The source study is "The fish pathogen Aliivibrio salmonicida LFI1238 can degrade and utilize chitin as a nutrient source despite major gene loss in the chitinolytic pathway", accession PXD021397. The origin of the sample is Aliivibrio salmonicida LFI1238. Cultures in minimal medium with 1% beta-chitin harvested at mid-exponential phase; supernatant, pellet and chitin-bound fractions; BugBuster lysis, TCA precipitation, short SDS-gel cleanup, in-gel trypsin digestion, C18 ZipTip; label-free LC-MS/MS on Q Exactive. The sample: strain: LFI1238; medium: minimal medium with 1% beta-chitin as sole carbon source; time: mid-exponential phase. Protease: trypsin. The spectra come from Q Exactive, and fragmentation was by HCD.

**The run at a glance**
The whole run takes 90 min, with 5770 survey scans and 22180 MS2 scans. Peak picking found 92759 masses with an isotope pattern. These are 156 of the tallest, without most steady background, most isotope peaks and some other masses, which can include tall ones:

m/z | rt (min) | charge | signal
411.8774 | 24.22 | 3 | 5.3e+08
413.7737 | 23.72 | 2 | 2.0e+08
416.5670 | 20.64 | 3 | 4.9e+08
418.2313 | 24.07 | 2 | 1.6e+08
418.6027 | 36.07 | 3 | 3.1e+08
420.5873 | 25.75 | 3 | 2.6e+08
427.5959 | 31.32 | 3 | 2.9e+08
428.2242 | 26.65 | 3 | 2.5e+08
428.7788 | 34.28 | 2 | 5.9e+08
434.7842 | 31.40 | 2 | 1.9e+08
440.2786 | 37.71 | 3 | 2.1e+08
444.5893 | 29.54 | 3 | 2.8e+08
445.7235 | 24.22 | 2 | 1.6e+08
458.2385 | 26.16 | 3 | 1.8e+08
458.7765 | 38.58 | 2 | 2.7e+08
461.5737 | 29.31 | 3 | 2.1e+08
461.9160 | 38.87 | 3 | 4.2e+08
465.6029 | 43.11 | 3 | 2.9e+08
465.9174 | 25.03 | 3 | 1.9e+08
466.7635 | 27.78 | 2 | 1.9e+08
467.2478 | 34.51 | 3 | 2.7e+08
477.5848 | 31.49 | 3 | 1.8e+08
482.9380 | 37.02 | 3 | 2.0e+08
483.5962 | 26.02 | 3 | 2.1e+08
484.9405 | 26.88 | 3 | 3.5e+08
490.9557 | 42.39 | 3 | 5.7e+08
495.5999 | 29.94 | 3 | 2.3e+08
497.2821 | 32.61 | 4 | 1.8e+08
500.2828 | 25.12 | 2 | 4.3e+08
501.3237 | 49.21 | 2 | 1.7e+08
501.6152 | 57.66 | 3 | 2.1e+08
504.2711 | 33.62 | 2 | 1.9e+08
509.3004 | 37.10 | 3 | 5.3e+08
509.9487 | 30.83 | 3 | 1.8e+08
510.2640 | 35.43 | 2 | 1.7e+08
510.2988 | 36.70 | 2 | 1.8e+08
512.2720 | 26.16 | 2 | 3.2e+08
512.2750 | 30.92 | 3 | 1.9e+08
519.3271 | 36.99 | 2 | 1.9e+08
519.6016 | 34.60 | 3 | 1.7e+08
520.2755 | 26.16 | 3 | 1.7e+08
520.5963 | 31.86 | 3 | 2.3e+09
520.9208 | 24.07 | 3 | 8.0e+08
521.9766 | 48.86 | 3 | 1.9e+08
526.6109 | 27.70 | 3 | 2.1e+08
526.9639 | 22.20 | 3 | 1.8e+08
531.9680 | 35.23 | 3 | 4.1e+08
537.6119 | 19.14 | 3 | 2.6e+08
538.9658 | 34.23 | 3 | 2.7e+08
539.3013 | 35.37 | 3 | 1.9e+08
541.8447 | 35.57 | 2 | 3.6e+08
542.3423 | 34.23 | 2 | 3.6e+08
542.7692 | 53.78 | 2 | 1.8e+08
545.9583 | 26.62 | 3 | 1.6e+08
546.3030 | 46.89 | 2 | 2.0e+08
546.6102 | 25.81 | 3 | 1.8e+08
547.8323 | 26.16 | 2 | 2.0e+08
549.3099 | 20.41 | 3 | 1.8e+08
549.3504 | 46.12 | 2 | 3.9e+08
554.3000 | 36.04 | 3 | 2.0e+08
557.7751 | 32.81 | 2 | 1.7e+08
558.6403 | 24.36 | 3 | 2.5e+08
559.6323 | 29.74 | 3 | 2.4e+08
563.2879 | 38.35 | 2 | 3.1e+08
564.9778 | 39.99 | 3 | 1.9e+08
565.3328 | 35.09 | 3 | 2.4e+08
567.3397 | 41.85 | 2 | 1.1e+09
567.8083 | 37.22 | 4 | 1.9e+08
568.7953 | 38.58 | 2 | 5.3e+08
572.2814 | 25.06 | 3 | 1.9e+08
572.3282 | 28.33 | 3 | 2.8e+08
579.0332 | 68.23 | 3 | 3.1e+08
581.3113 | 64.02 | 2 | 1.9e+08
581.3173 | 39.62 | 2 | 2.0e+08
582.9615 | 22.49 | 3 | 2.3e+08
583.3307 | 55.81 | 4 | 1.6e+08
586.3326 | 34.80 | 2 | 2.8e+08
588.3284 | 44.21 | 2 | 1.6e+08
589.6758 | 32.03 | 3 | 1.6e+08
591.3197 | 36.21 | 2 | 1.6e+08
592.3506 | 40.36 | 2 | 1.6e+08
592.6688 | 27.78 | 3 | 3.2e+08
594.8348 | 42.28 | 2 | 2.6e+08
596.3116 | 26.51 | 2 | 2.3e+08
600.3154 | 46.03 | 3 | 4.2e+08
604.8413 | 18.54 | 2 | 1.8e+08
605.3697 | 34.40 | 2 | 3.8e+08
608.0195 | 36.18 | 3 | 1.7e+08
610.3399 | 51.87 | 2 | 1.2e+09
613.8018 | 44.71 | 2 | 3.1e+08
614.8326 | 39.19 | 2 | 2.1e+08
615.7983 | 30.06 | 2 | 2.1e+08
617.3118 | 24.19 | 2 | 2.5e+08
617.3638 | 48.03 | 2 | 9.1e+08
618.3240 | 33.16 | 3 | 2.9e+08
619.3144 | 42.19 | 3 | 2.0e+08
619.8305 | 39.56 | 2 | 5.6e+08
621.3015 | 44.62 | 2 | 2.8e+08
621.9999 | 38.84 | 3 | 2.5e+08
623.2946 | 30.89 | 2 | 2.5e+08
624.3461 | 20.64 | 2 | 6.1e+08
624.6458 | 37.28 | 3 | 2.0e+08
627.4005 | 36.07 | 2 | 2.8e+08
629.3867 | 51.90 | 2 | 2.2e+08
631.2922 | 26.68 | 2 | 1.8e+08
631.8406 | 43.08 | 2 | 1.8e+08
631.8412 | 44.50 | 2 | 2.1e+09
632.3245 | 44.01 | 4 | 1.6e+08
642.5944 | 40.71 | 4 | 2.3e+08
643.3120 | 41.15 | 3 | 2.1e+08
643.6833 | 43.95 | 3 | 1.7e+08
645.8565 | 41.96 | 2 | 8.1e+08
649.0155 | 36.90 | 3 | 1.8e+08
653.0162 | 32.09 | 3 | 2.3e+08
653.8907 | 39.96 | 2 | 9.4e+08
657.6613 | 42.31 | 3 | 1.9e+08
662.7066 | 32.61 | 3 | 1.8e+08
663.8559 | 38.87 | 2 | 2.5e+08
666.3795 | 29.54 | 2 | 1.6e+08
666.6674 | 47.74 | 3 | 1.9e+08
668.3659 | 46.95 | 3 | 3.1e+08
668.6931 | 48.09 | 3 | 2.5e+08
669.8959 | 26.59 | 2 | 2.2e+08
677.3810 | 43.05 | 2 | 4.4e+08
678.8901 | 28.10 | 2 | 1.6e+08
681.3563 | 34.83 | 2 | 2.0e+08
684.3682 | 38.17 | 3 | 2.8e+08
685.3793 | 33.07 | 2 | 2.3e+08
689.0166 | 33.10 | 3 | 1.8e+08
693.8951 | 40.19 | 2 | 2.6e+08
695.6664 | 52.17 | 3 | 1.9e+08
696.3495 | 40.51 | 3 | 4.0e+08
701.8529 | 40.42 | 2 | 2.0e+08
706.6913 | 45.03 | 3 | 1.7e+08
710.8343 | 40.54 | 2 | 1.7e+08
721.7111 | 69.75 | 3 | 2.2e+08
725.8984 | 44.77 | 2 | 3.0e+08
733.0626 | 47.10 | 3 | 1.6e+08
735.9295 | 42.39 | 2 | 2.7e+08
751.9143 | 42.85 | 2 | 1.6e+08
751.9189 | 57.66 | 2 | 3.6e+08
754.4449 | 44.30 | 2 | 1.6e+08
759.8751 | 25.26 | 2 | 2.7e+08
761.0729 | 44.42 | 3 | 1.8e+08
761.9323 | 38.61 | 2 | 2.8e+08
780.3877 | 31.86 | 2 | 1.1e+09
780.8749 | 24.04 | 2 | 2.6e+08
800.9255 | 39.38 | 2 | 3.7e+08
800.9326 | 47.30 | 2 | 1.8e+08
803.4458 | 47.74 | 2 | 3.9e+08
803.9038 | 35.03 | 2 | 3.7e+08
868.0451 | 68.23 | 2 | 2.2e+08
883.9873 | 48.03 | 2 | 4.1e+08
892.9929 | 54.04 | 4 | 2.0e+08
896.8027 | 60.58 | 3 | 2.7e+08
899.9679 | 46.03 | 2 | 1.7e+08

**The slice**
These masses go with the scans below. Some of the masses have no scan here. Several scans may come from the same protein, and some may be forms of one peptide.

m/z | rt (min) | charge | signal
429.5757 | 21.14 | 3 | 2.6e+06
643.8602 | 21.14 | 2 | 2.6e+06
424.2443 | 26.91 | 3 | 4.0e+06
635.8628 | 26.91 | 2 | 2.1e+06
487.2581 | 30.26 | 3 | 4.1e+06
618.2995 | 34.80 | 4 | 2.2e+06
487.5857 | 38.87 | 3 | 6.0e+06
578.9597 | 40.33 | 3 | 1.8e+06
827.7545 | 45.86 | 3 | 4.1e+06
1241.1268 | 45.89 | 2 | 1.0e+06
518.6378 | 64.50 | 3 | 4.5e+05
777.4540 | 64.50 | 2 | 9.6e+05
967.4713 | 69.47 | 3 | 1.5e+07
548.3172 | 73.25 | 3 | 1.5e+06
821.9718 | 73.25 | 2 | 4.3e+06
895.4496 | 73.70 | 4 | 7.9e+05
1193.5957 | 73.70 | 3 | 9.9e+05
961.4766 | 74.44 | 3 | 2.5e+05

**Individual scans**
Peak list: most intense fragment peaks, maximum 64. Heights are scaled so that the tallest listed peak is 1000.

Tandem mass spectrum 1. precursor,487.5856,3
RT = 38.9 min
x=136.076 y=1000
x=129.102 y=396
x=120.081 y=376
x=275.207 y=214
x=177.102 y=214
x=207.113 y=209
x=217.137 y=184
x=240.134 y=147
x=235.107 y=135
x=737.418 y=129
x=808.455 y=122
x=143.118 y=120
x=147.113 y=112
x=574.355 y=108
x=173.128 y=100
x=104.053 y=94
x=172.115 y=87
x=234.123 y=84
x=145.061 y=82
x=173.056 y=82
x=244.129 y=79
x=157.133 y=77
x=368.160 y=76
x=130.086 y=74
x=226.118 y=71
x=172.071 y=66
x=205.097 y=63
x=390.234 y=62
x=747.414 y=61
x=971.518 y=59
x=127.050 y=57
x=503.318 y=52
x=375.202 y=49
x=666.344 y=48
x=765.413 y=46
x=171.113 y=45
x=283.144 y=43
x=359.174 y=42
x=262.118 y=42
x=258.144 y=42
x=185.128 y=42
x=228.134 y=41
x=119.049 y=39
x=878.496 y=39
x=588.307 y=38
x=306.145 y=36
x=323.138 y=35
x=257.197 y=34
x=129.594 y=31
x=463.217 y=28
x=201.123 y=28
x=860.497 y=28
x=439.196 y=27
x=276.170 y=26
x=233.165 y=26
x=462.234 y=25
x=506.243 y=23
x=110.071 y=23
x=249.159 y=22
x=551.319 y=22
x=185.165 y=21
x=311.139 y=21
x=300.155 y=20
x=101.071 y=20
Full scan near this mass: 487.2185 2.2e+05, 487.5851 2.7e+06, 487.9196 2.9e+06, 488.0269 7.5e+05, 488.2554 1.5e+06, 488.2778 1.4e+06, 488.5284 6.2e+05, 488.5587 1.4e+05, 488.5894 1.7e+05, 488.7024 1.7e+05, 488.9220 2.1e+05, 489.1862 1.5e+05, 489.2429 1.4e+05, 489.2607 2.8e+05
Annotation:
- Imm-Y, 136.076
- y1-H2O, 129.102
- Imm-F, 120.081
- y2, 275.207
- int(GF-CO), 177.102
- int(YA-CO), 207.113
- int(YA), 235.107
- y6, 737.418
- y7, 808.455
- int(GI-CO), 143.118
- y1, 147.113
- y5, 574.355
- a2, 145.061
- b2, 173.056
- int(DK), 244.129
- int(AL-CO), 157.133
- int(GFY), 368.160
- y1-NH3, 130.086
- int(GF), 205.097
- y3, 390.234
- y8, 971.518
- y4, 503.318
- int(GIGF), 375.202
- int(GI), 171.113
- int(FY-CO), 283.144
- a3, 258.144
- int(AL), 185.128
- int(GIG), 228.134
- y10^2+, 588.307
- int(AYA), 306.145
- y2-H2O, 257.197
- y2-NH3^2+, 129.594
- int(YALD), 463.217
- int(GFYA), 439.196
- int(FY), 311.139
- int(ALD), 300.155
Leading candidate: N[+0.9840]GIGFYAYALDKK (confidence 95%)
Protein: Fatty acid oxidation complex subunit alpha (fadB, B6EGU2)

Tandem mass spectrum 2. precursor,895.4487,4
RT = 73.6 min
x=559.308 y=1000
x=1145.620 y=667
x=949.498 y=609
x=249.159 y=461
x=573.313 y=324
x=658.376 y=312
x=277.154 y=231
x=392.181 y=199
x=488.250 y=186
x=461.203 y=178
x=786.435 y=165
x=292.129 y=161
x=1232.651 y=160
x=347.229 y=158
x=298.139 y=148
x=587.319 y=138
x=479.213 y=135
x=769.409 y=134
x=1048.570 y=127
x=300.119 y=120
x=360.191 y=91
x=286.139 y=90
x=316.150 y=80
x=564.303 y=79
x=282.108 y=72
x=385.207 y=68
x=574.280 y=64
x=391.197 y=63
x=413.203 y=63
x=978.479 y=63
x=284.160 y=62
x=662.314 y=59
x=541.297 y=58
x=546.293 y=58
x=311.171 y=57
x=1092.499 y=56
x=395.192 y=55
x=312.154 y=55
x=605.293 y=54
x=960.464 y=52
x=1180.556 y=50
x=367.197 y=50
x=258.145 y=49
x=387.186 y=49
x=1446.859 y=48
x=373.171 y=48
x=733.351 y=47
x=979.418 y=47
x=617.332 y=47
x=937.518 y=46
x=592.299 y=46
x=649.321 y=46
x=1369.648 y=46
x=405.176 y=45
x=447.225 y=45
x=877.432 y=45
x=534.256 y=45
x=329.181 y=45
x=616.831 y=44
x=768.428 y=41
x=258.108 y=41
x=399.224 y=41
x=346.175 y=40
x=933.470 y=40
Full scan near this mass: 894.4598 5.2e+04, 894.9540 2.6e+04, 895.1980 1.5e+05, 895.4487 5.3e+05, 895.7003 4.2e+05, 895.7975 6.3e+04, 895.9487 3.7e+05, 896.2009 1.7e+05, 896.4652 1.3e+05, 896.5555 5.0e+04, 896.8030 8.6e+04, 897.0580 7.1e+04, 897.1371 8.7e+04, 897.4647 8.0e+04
Annotation:
- y5, 559.308
- y10, 1145.620
- y8, 949.498
- a2, 249.159
- y10^2+, 573.313
- y6, 658.376
- b2, 277.154
- b3, 392.181
- int(PVYQ), 488.250
- b4-H2O, 461.203
- y7, 786.435
- int(YQ), 292.129
- y11, 1232.651
- y3, 347.229
- int(LDS-H2O), 298.139
- int(PVYQV), 587.319
- b4, 479.213
- y7-NH3, 769.409
- y9, 1048.570
- int(PDS), 300.119
- int(PVY), 360.191
- int(GLD), 286.139
- int(LDS), 316.150
- y10-H2O^2+, 564.303
- int(PDS-H2O), 282.108
- y7-NH3^2+, 385.207
- int(VYQ), 391.197
- int(PDSI), 413.203
- b9, 978.479
- int(SPV), 284.160
- y5-H2O, 541.297
- int(AKE-H2O), 311.171
- int(VPD), 312.154
- b9-H2O, 960.464
- int(KE), 258.145
- int(GLDT), 387.186
- int(DSIG), 373.171
- y11^2+ 13C, 617.332
- b5, 592.299
- b6, 649.321
- b12, 1369.648
- int(FEQ), 405.176
- int(SPVY), 447.225
- b8, 877.432
- int(KEFE), 534.256
- int(AKE), 329.181
- y11^2+, 616.831
- y7-H2O, 768.428
- int(EQ), 258.108
- int(IGLD), 399.224
Leading candidate: YLDSIGLDTYLDMAKEFEQLSPVYQVPDSIK selected as M+1 (confidence 98%)
Protein: Fatty acid oxidation complex subunit alpha (fadB, B6EGU2)

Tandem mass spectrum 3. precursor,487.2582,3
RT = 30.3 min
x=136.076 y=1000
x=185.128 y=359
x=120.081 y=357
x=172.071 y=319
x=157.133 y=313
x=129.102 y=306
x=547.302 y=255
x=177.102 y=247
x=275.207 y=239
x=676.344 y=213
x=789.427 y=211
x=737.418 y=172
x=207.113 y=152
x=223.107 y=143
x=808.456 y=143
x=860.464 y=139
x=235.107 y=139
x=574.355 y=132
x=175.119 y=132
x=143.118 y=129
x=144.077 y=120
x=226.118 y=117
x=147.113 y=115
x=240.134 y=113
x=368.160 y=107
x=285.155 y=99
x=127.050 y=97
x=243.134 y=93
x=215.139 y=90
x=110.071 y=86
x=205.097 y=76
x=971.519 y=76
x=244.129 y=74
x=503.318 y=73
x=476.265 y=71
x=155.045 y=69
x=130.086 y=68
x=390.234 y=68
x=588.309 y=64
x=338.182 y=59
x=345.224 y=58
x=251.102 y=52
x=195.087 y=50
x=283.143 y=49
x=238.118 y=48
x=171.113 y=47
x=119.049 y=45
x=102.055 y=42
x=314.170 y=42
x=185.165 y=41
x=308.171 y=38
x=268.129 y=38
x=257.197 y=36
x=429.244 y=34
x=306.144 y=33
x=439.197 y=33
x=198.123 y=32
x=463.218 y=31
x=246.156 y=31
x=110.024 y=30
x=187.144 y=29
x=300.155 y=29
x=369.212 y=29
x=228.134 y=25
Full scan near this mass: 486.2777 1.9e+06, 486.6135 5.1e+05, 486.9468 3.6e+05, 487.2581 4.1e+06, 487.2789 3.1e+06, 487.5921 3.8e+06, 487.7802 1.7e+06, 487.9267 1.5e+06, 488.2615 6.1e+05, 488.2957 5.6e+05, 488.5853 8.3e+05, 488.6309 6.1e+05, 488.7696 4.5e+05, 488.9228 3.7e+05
Compared with scan 1, this peptide measures about 0.98 Da lighter. Recurring here: that scan's y2, y3, y4, y5, y6, y7, y8 and y10^2+. Moved by the same mass: scan 1's b2 to 172.071.
Annotation:
- Imm-Y, 136.076
- Imm-F, 120.081
- b2, 172.071
- y1-H2O, 129.102
- int(GF-CO), 177.102
- y2, 275.207
- y6, 737.418
- int(YA-CO), 207.113
- y7, 808.456
- int(YA), 235.107
- y5, 574.355
- int(GI-CO), 143.118
- a2, 144.077
- y1, 147.113
- int(GFY), 368.160
- b3, 285.155
- int(GF), 205.097
- y8, 971.519
- int(DK), 244.129
- y4, 503.318
- b2-NH3, 155.045
- y1-NH3, 130.086
- y3, 390.234
- y10^2+, 588.309
- int(GI), 171.113
- b3-NH3, 268.129
- y2-H2O, 257.197
- int(AYA), 306.144
- int(GFYA), 439.197
- int(YALD), 463.218
- int(ALD), 300.155
- y6^2+, 369.212
- int(GIG), 228.134
Leading candidate: NGIGFYAYALDKK (confidence 99%)
Protein: Fatty acid oxidation complex subunit alpha (fadB, B6EGU2)
Likely also present: IALEAMVAR (2+), giving y1 175.119, b2 185.128, y2 246.156, y3 345.224, y4 476.265, y5 547.302, y6 676.344, y7 789.427, y8 860.464

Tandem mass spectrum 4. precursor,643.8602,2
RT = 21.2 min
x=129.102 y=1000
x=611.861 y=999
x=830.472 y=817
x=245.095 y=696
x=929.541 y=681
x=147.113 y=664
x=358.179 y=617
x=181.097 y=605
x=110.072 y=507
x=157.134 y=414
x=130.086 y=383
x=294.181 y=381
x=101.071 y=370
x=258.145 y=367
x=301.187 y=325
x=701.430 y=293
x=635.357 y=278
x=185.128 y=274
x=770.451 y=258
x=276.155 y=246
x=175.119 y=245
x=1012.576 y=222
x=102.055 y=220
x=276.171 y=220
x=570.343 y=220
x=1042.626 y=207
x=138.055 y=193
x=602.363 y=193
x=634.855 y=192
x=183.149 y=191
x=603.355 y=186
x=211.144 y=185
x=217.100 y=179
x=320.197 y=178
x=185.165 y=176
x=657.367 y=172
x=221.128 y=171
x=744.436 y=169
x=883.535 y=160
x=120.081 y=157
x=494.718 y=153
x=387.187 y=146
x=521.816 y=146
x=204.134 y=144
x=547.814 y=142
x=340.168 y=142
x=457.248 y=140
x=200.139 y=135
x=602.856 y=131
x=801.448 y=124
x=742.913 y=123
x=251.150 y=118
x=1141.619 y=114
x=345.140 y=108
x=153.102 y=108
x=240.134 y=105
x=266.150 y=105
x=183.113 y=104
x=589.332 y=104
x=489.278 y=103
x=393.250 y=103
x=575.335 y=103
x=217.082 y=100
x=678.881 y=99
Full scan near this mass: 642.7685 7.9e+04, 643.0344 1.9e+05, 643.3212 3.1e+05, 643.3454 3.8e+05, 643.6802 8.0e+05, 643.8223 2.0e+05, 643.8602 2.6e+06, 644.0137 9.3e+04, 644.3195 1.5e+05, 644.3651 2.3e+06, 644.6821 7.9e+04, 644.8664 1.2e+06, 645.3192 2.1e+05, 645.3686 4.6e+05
Annotation:
- y1-H2O, 129.102
- parent-CH4SO^2+, 611.861
- y7, 830.472
- b2, 245.095
- y8, 929.541
- y1, 147.113
- b3, 358.179
- b2-CH4SO, 181.097
- y1-NH3, 130.086
- b3-CH4SO, 294.181
- y2-H2O, 258.145
- y6, 701.430
- parent-H2O^2+ 13C, 635.357
- y2, 276.155
- Imm-E, 102.055
- y10^2+, 570.343
- y9, 1042.626
- y5, 602.363
- parent-H2O^2+, 634.855
- a2, 217.100
- y9^2+, 521.816
- b3-H2O, 340.168
- b4, 457.248
- y4, 489.278
- b4-CH4SO, 393.250
Leading candidate: M[+15.9949]PLVEVIRGEK (confidence 99%)
Protein: Fatty acid oxidation complex subunit alpha (fadB, B6EGU2)

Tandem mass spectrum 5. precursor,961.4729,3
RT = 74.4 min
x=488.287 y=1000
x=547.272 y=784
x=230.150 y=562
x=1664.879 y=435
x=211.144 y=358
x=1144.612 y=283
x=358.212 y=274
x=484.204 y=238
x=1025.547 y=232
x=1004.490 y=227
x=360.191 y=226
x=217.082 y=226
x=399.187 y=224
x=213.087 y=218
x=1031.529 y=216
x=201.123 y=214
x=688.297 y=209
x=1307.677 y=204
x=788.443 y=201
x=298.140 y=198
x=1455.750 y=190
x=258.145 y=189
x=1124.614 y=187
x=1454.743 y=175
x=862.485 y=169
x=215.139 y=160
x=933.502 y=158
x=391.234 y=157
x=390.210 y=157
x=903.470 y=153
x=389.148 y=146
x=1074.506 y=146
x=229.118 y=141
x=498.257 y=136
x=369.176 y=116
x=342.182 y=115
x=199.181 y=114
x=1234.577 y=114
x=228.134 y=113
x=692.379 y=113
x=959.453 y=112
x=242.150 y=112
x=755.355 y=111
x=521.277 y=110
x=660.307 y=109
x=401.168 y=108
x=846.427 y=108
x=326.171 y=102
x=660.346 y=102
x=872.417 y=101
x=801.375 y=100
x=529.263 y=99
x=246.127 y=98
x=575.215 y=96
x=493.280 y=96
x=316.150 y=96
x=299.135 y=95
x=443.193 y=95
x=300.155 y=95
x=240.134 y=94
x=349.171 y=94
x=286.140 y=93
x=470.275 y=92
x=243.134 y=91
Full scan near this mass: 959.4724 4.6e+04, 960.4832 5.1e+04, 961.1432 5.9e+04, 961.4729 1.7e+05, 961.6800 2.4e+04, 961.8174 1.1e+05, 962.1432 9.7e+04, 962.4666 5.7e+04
Annotation:
- y4, 488.287
- int(PAEAD), 484.204
- y9, 1025.547
- b6, 688.297
- y7-NH3, 788.443
- int(PAE), 298.140
- y10, 1124.614
- y8, 862.485
- y3, 391.234
- b3, 389.148
- int(PAEA), 369.176
- int(FPP), 342.182
- int(GLG), 228.134
- y6, 692.379
- b9, 959.453
- a6, 660.307
- b8, 872.417
- b7, 801.375
- a2, 246.127
- b5, 575.215
- int(EGI), 300.155
- y4-H2O, 470.275
Leading candidate: C[+57.0215]LDEGIIASPAEADMALVYGLGFPPFK selected as M+1 (confidence 90%)
Protein: Fatty acid oxidation complex subunit alpha (fadB, B6EGU2)

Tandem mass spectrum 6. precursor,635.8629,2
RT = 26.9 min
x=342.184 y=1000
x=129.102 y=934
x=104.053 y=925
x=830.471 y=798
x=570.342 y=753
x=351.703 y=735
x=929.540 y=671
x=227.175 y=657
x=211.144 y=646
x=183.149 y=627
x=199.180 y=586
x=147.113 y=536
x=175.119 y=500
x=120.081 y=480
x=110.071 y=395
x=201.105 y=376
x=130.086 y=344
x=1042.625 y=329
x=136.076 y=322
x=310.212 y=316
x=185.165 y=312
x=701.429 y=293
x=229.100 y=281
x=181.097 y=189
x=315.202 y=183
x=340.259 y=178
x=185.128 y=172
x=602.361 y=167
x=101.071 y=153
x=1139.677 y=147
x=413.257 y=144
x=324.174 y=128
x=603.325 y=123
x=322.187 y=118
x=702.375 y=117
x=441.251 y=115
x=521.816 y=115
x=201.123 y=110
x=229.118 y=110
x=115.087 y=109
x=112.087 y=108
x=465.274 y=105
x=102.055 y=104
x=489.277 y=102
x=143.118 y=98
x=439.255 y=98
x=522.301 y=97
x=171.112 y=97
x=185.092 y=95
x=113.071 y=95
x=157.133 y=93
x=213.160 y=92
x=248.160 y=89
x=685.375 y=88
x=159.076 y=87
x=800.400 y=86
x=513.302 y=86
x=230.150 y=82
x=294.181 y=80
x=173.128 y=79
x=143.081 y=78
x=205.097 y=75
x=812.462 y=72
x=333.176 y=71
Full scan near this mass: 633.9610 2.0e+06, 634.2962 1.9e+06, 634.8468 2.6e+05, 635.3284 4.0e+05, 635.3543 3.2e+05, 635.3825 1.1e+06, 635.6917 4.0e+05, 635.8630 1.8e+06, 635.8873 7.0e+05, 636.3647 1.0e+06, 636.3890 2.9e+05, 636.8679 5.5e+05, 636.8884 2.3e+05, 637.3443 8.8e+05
Compared with scan 4, this peptide measures about 15.99 Da lighter. The peaks in common include that scan's y4, y5, y6, y7, y8, y9, y9^2+ and y10^2+. Moved by the same mass: that scan's b2 to 229.100, b3 to 342.184, b4 to 441.251.
Annotation:
- b3, 342.184
- y1-H2O, 129.102
- Imm-M, 104.053
- y7, 830.471
- y10^2+, 570.342
- y8, 929.540
- int(PL), 211.144
- int(PL-CO), 183.149
- y1, 147.113
- a2, 201.105
- y1-NH3, 130.086
- y9, 1042.625
- int(PLV), 310.212
- int(LV-CO), 185.165
- y6, 701.429
- b2, 229.100
- y5, 602.361
- y10, 1139.677
- a4, 413.257
- b3-H2O, 324.174
- b4, 441.251
- y9^2+, 521.816
- int(VE-CO), 201.123
- int(VE), 229.118
- Imm-R-NH3, 112.087
- y8^2+, 465.274
- Imm-E, 102.055
- y4, 489.277
- int(PLVE), 439.255
- int(LV), 213.160
- y9-NH3^2+, 513.302
- y7-H2O, 812.462
- y3, 333.176
Leading candidate: MPLVEVIRGEK (confidence 99%)
Protein: Fatty acid oxidation complex subunit alpha (fadB, B6EGU2)

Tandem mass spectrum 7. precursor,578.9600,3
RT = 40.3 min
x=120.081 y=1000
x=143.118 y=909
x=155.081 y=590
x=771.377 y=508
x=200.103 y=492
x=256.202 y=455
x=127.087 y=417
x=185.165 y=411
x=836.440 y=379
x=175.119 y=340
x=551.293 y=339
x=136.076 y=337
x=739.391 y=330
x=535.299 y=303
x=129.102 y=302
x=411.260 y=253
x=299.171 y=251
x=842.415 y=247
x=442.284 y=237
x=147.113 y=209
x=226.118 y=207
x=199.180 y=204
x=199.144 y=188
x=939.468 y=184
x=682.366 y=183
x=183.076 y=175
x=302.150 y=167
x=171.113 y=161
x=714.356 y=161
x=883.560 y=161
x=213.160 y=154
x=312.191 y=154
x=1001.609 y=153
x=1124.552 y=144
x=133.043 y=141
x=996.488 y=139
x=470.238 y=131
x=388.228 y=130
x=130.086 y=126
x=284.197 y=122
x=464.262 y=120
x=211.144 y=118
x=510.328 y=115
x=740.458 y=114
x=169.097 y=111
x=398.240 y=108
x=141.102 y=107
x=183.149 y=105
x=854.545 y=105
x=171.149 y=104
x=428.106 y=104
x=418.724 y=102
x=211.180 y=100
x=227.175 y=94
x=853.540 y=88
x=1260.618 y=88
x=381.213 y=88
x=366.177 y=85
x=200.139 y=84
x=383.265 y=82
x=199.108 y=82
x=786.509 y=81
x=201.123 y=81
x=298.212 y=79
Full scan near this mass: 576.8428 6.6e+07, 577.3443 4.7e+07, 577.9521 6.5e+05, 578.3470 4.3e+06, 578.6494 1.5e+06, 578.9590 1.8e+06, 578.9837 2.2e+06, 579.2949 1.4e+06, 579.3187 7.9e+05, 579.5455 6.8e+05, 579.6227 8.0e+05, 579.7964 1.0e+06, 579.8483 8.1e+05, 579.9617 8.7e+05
Annotation:
- Imm-F, 120.081
- y7, 836.440
- y1, 175.119
- b7, 739.391
- y4, 535.299
- b4, 411.260
- y5, 682.366
- int(PGF), 302.150
- a2, 171.113
- b3, 312.191
- Imm-C(cam), 133.043
- b9, 996.488
- y3, 388.228
- a3, 284.197
- b5, 510.328
- y7^2+, 418.724
- a4, 383.265
- b2, 199.108
Leading candidate: TPIVVNDC[+57.0215]PGFFVNR (confidence 99%)
Protein: Fatty acid oxidation complex subunit alpha (fadB, B6EGU2)
Likely also present: AQVVVLGAGPAGYSAAFR (3+), giving b2 200.103, b3 299.171, b4 398.240, y4 464.262, y5 551.293, y6 714.356, y7 771.377, y8 842.415, y9 939.468, y12 1124.552

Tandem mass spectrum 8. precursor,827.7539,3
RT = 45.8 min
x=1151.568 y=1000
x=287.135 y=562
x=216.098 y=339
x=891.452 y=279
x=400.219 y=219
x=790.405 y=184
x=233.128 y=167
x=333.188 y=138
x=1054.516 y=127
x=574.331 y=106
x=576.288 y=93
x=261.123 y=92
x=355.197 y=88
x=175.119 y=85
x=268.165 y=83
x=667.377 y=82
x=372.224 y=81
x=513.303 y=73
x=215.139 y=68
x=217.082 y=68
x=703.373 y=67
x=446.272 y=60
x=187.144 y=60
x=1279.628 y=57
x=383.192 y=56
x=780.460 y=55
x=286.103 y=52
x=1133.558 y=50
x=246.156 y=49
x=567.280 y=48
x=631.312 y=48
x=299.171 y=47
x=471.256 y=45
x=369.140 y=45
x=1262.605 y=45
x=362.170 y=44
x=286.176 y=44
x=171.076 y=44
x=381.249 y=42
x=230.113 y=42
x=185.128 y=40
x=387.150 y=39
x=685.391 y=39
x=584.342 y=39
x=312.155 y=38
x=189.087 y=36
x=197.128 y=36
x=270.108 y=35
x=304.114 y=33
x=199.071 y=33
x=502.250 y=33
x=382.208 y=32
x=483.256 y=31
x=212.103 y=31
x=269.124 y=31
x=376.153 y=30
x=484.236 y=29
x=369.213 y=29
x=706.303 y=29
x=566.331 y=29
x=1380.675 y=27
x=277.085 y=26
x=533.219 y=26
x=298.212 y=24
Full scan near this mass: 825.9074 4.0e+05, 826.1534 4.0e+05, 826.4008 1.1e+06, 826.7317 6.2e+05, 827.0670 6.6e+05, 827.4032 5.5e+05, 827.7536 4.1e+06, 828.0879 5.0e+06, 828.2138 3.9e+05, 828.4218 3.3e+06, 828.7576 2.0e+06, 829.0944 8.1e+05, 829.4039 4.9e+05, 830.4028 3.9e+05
Annotation:
- y10, 1151.568
- b3, 287.135
- b2, 216.098
- y8, 891.452
- b4, 400.219
- y7, 790.405
- int(PY-CO), 233.128
- y3, 333.188
- y9, 1054.516
- y5, 574.331
- y10^2+, 576.288
- int(PY), 261.123
- y1, 175.119
- int(IAT-H2O), 268.165
- b7-H2O, 667.377
- a4, 372.224
- b5, 513.303
- int(TI), 215.139
- int(TD), 217.082
- y6, 703.373
- y4, 446.272
- int(TI-CO), 187.144
- y11, 1279.628
- b4-NH3, 383.192
- b8-H2O, 780.460
- int(TDS-H2O), 286.103
- y10-H2O, 1133.558
- y2, 246.156
- y10-H2O^2+, 567.280
- y11-H2O^2+, 631.312
- int(NAI), 299.171
- y11-NH3, 1262.605
- int(PYT), 362.170
- int(IAT), 286.176
- int(ST-H2O), 171.076
- int(TQ), 230.113
- int(AI), 185.128
- b7, 685.391
- b6, 584.342
- int(ST), 189.087
- int(TI-H2O), 197.128
- b3-NH3, 270.108
- int(TDS), 304.114
- b2-NH3, 199.071
- b4-H2O, 382.208
- int(TQ-H2O), 212.103
- b3-H2O, 269.124
- int(PYTSEQ), 706.303
- b6-H2O, 566.331
- y12, 1380.675
- int(AII), 298.212
Leading candidate: TNAIIATITDSTQPYTSEQISAR (confidence 99%)
Protein: Fatty acid oxidation complex subunit alpha (fadB, B6EGU2)

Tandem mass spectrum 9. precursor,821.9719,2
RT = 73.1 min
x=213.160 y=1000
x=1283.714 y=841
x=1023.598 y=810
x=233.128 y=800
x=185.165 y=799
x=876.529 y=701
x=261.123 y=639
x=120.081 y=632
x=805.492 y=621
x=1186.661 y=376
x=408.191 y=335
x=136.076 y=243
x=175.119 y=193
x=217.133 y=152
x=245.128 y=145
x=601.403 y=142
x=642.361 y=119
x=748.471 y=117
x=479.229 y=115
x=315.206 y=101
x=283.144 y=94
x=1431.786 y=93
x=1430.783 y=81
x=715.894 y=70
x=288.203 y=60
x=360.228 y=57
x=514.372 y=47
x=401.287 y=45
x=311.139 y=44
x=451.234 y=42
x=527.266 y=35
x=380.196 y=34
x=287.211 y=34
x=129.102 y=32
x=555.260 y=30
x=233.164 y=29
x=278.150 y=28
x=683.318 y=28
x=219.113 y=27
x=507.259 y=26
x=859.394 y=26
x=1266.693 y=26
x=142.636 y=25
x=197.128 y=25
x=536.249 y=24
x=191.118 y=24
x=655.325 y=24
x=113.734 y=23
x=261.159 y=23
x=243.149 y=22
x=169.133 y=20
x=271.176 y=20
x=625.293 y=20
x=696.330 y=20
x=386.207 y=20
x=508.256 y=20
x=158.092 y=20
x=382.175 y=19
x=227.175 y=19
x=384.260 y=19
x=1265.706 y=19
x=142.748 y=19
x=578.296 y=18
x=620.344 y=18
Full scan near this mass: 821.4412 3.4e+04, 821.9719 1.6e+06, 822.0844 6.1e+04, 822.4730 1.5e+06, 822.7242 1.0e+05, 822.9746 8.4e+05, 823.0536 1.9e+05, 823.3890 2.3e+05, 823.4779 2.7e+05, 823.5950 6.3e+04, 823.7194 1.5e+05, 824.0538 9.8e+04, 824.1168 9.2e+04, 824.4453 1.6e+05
Annotation:
- b2, 213.160
- y11, 1283.714
- y9, 1023.598
- int(PY-CO), 233.128
- a2, 185.165
- y8, 876.529
- int(PY), 261.123
- Imm-F, 120.081
- y7, 805.492
- y10, 1186.661
- int(FPY), 408.191
- Imm-Y, 136.076
- y1, 175.119
- int(FP-CO), 217.133
- int(FP), 245.128
- y5, 601.403
- y11^2+, 642.361
- y6, 748.471
- int(PYFA), 479.229
- int(YF-CO), 283.144
- y12 13C, 1431.786
- y12, 1430.783
- y12^2+, 715.894
- y2, 288.203
- b3, 360.228
- y4, 514.372
- y3, 401.287
- int(YF), 311.139
- int(FPYF), 555.260
- int(LF-CO), 233.164
- int(PYFAGF), 683.318
- int(FA), 219.113
- y11-NH3, 1266.693
- int(PYFAG), 536.249
- int(FA-CO), 191.118
- int(LF), 261.159
- y2-NH3, 271.176
- y1-NH3, 158.092
- int(YFA), 382.175
- int(LL), 227.175
- y3-NH3, 384.260
- y11-H2O, 1265.706
- b5, 620.344
Leading candidate: VLFPYFAGFSLLLR (confidence 99%)
Protein: Fatty acid oxidation complex subunit alpha (fadB, B6EGU2)

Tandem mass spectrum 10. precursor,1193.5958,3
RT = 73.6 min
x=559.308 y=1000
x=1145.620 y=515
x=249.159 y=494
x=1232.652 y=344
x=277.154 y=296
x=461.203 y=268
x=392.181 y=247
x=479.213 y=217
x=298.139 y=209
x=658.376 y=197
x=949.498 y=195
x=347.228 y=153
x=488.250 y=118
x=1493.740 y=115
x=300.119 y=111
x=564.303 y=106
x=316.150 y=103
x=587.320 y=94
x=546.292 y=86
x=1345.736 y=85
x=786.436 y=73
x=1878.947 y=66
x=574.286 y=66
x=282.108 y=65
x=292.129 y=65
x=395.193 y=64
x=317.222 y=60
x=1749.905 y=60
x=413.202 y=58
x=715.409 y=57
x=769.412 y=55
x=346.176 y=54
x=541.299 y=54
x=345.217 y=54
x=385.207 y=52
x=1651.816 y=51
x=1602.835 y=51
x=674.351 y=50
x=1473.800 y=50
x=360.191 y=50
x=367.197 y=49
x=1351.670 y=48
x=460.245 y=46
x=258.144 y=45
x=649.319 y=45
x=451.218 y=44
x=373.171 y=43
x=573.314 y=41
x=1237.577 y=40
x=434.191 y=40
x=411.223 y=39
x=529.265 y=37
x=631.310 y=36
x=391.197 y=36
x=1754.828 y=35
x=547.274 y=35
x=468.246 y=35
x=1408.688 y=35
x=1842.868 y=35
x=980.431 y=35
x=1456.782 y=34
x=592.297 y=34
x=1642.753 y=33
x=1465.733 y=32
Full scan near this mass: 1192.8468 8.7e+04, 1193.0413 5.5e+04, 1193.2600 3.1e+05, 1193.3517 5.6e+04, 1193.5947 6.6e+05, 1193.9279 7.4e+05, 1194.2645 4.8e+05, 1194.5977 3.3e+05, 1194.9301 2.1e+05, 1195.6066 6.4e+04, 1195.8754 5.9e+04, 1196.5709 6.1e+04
Annotation:
- y5, 559.308
- y10, 1145.620
- a2, 249.159
- y11, 1232.652
- b2, 277.154
- b4-H2O, 461.203
- b3, 392.181
- b4, 479.213
- int(LDS-H2O), 298.139
- y6, 658.376
- y8, 949.498
- y3, 347.228
- int(PVYQ), 488.250
- y26^2+, 1493.740
- int(PDS), 300.119
- y10-H2O^2+, 564.303
- int(LDS), 316.150
- int(PVYQV), 587.320
- y12, 1345.736
- y7, 786.436
- y16, 1878.947
- b5-H2O, 574.286
- int(PDS-H2O), 282.108
- int(YQ), 292.129
- y15, 1749.905
- int(PDSI), 413.202
- y7-NH3, 769.412
- y5-H2O, 541.299
- y7-NH3^2+, 385.207
- y14, 1602.835
- y13, 1473.800
- int(PVY), 360.191
- int(KE), 258.144
- b6, 649.319
- a4, 451.218
- int(DSIG), 373.171
- y10^2+, 573.314
- b6-H2O, 631.310
- int(VYQ), 391.197
- y24^2+, 1408.688
- b5, 592.297
Leading candidate: YLDSIGLDTYLDMAKEFEQLSPVYQVPDSIK selected as M+1 (confidence 99%)
Protein: Fatty acid oxidation complex subunit alpha (fadB, B6EGU2)

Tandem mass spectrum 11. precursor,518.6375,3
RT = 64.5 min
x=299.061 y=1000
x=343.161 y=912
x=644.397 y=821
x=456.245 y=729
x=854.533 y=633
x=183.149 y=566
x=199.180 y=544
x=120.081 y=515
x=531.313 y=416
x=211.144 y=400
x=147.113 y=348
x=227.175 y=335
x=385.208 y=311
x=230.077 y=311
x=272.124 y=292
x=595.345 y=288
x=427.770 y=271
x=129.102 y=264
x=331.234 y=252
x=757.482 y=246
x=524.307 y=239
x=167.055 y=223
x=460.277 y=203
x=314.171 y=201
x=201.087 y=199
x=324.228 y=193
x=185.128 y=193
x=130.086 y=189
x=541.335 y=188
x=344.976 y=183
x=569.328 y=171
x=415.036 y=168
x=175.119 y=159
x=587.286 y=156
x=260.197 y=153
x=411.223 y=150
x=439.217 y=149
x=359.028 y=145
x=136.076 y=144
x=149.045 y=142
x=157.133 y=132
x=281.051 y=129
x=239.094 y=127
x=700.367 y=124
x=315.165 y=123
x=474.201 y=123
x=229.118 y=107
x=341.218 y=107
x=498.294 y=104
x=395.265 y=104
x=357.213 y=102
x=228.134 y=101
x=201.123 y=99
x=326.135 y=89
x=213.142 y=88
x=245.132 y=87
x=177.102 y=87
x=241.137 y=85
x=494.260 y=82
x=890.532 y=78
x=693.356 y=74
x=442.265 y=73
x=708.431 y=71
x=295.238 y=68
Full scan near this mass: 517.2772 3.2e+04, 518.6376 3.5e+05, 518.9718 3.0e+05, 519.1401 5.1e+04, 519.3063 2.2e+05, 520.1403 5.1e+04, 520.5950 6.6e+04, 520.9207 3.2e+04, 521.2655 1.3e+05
Annotation:
- int(IND), 343.161
- y6, 644.397
- b4, 456.245
- y8, 854.533
- a2, 199.180
- y5, 531.313
- y1, 147.113
- b2, 227.175
- int(LAEA), 385.208
- int(AEA), 272.124
- int(PLLAEA), 595.345
- y8^2+, 427.770
- y1-H2O, 129.102
- y3, 331.234
- y7, 757.482
- int(PLLAE), 524.307
- y4, 460.277
- int(LAE), 314.171
- int(PLL), 324.228
- y1-NH3, 130.086
- a5, 541.335
- b5, 569.328
- y2, 260.197
- b4-NH3, 439.217
- b6, 700.367
- int(NDLM), 474.201
- b3, 341.218
- int(PLLA), 395.265
- y4-H2O, 442.265
Leading candidate: LINDLMPLLAEAIK (confidence 99%)
Protein: tRNA/tmRNA (uracil-C(5))-methyltransferase (trmA, B6ENT4)

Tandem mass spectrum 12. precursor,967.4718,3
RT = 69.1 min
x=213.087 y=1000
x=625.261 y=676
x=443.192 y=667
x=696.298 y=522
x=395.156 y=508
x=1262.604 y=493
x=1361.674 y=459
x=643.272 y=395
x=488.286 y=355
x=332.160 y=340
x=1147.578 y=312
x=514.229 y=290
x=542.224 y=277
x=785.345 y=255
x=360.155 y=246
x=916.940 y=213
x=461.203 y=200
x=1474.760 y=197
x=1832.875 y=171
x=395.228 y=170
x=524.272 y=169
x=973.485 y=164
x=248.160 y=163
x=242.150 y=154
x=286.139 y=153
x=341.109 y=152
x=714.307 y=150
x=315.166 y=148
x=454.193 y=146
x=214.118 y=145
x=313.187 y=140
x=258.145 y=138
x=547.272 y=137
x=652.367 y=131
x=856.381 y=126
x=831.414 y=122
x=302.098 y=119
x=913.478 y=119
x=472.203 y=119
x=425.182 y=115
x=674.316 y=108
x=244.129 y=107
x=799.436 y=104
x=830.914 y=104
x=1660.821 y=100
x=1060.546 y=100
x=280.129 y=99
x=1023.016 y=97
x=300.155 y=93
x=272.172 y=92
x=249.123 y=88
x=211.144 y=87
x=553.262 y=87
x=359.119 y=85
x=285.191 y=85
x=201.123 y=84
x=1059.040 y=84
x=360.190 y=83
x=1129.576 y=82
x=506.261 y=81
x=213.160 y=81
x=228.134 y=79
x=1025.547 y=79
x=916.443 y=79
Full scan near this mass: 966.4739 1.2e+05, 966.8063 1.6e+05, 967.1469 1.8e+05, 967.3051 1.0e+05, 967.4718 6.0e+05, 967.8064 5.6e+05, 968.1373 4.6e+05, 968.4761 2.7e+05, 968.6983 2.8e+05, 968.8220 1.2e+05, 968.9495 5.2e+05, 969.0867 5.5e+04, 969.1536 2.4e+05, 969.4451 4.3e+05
Annotation:
- y4, 488.286
- y9, 1025.547
Leading candidate: C[+57.0215]LDEGIIASPAEADM[+15.9949]ALVYGLGFPPFK selected as M+3 (confidence 50%)
Protein: Fatty acid oxidation complex subunit alpha (fadB, B6EGU2), if the peptide is right

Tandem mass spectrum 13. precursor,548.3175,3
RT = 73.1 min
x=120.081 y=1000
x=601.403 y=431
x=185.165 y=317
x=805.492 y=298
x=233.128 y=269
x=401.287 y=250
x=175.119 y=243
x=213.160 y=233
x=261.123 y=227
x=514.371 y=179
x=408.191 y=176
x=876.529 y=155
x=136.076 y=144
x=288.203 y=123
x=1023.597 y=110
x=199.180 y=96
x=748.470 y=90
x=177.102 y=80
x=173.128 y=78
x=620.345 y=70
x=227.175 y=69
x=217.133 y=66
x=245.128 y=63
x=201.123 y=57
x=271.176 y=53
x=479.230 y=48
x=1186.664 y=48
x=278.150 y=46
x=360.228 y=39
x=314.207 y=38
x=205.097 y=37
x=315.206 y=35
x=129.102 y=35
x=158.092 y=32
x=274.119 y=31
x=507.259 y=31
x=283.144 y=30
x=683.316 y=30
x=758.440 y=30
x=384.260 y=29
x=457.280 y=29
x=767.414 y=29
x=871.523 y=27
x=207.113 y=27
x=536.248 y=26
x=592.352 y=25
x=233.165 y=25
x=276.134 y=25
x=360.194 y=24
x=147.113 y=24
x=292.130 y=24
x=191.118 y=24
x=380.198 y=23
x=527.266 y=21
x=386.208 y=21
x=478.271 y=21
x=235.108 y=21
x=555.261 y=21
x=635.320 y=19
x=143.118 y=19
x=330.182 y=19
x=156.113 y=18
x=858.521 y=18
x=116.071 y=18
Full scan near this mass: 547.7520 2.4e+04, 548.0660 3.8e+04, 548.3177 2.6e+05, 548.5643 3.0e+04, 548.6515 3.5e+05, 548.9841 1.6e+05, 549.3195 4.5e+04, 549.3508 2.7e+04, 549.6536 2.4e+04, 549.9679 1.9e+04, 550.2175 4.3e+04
The same neutral mass as scan 9, at another charge and at about the same time. The peaks in common include that scan's y3, y4, y5, y6, y7, y8, y9 and y10.
Annotation:
- Imm-F, 120.081
- y5, 601.403
- a2, 185.165
- y7, 805.492
- int(PY-CO), 233.128
- y3, 401.287
- y1, 175.119
- b2, 213.160
- int(PY), 261.123
- y4, 514.371
- int(FPY), 408.191
- y8, 876.529
- Imm-Y, 136.076
- y2, 288.203
- y9, 1023.597
- int(LL-CO), 199.180
- y6, 748.470
- int(GF-CO), 177.102
- int(SL-CO), 173.128
- b5, 620.345
- int(LL), 227.175
- int(FP-CO), 217.133
- int(FP), 245.128
- int(SL), 201.123
- y2-NH3, 271.176
- int(PYFA), 479.230
- y10, 1186.664
- b3, 360.228
- int(SLL), 314.207
- int(GF), 205.097
- y1-NH3, 158.092
- int(GFS-H2O), 274.119
- int(PYFAGF), 683.316
- y3-NH3, 384.260
- b4, 457.280
- b6, 767.414
- int(FS-CO), 207.113
- int(PYFAG), 536.248
- a5, 592.352
- int(FAG), 276.134
- int(GFS), 292.130
- int(FS), 235.108
- int(FPYF), 555.261
- y8-H2O, 858.521
Leading candidate: VLFPYFAGFSLLLR (confidence 99%)
Protein: Fatty acid oxidation complex subunit alpha (fadB, B6EGU2)

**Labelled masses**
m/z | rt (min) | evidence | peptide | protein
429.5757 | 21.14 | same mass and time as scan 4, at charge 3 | M[+15.9949]PLVEVIRGEK | fadB
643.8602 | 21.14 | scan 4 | M[+15.9949]PLVEVIRGEK | fadB
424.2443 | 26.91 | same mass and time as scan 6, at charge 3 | MPLVEVIRGEK | fadB
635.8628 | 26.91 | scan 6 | MPLVEVIRGEK | fadB
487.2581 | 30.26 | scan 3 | NGIGFYAYALDKK | fadB
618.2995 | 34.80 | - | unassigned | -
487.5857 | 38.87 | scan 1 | N[+0.9840]GIGFYAYALDKK | fadB
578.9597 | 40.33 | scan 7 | TPIVVNDC[+57.0215]PGFFVNR | fadB
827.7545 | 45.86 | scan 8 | TNAIIATITDSTQPYTSEQISAR | fadB
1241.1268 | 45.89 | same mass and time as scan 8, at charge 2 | TNAIIATITDSTQPYTSEQISAR | fadB
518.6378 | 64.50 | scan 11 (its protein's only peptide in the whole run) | LINDLMPLLAEAIK | trmA (rests on one peptide)
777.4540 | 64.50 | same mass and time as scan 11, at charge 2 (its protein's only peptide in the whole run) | LINDLMPLLAEAIK | trmA (rests on one peptide)
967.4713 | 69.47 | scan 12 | C[+57.0215]LDEGIIASPAEADM[+15.9949]ALVYGLGFPPFK selected as M+3 (only a guess) | fadB, if the peptide is right
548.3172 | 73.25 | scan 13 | VLFPYFAGFSLLLR | fadB
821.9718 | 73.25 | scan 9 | VLFPYFAGFSLLLR | fadB
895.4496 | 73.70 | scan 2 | YLDSIGLDTYLDMAKEFEQLSPVYQVPDSIK selected as M+1 | fadB
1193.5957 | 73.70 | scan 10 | YLDSIGLDTYLDMAKEFEQLSPVYQVPDSIK selected as M+1 | fadB
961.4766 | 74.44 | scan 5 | C[+57.0215]LDEGIIASPAEADMALVYGLGFPPFK selected as M+1 | fadB

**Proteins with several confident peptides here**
- Scans 1, 2, 3, 4, 5, 6, 7, 8, 9, 10 and 13: 7 peptides of Fatty acid oxidation complex subunit alpha (fadB, B6EGU2). These scans cover residues 458-468, 487-515, 585-597, 608-630, 642-668 and 674-704 of its 726 residues. Scan 12 may belong here too.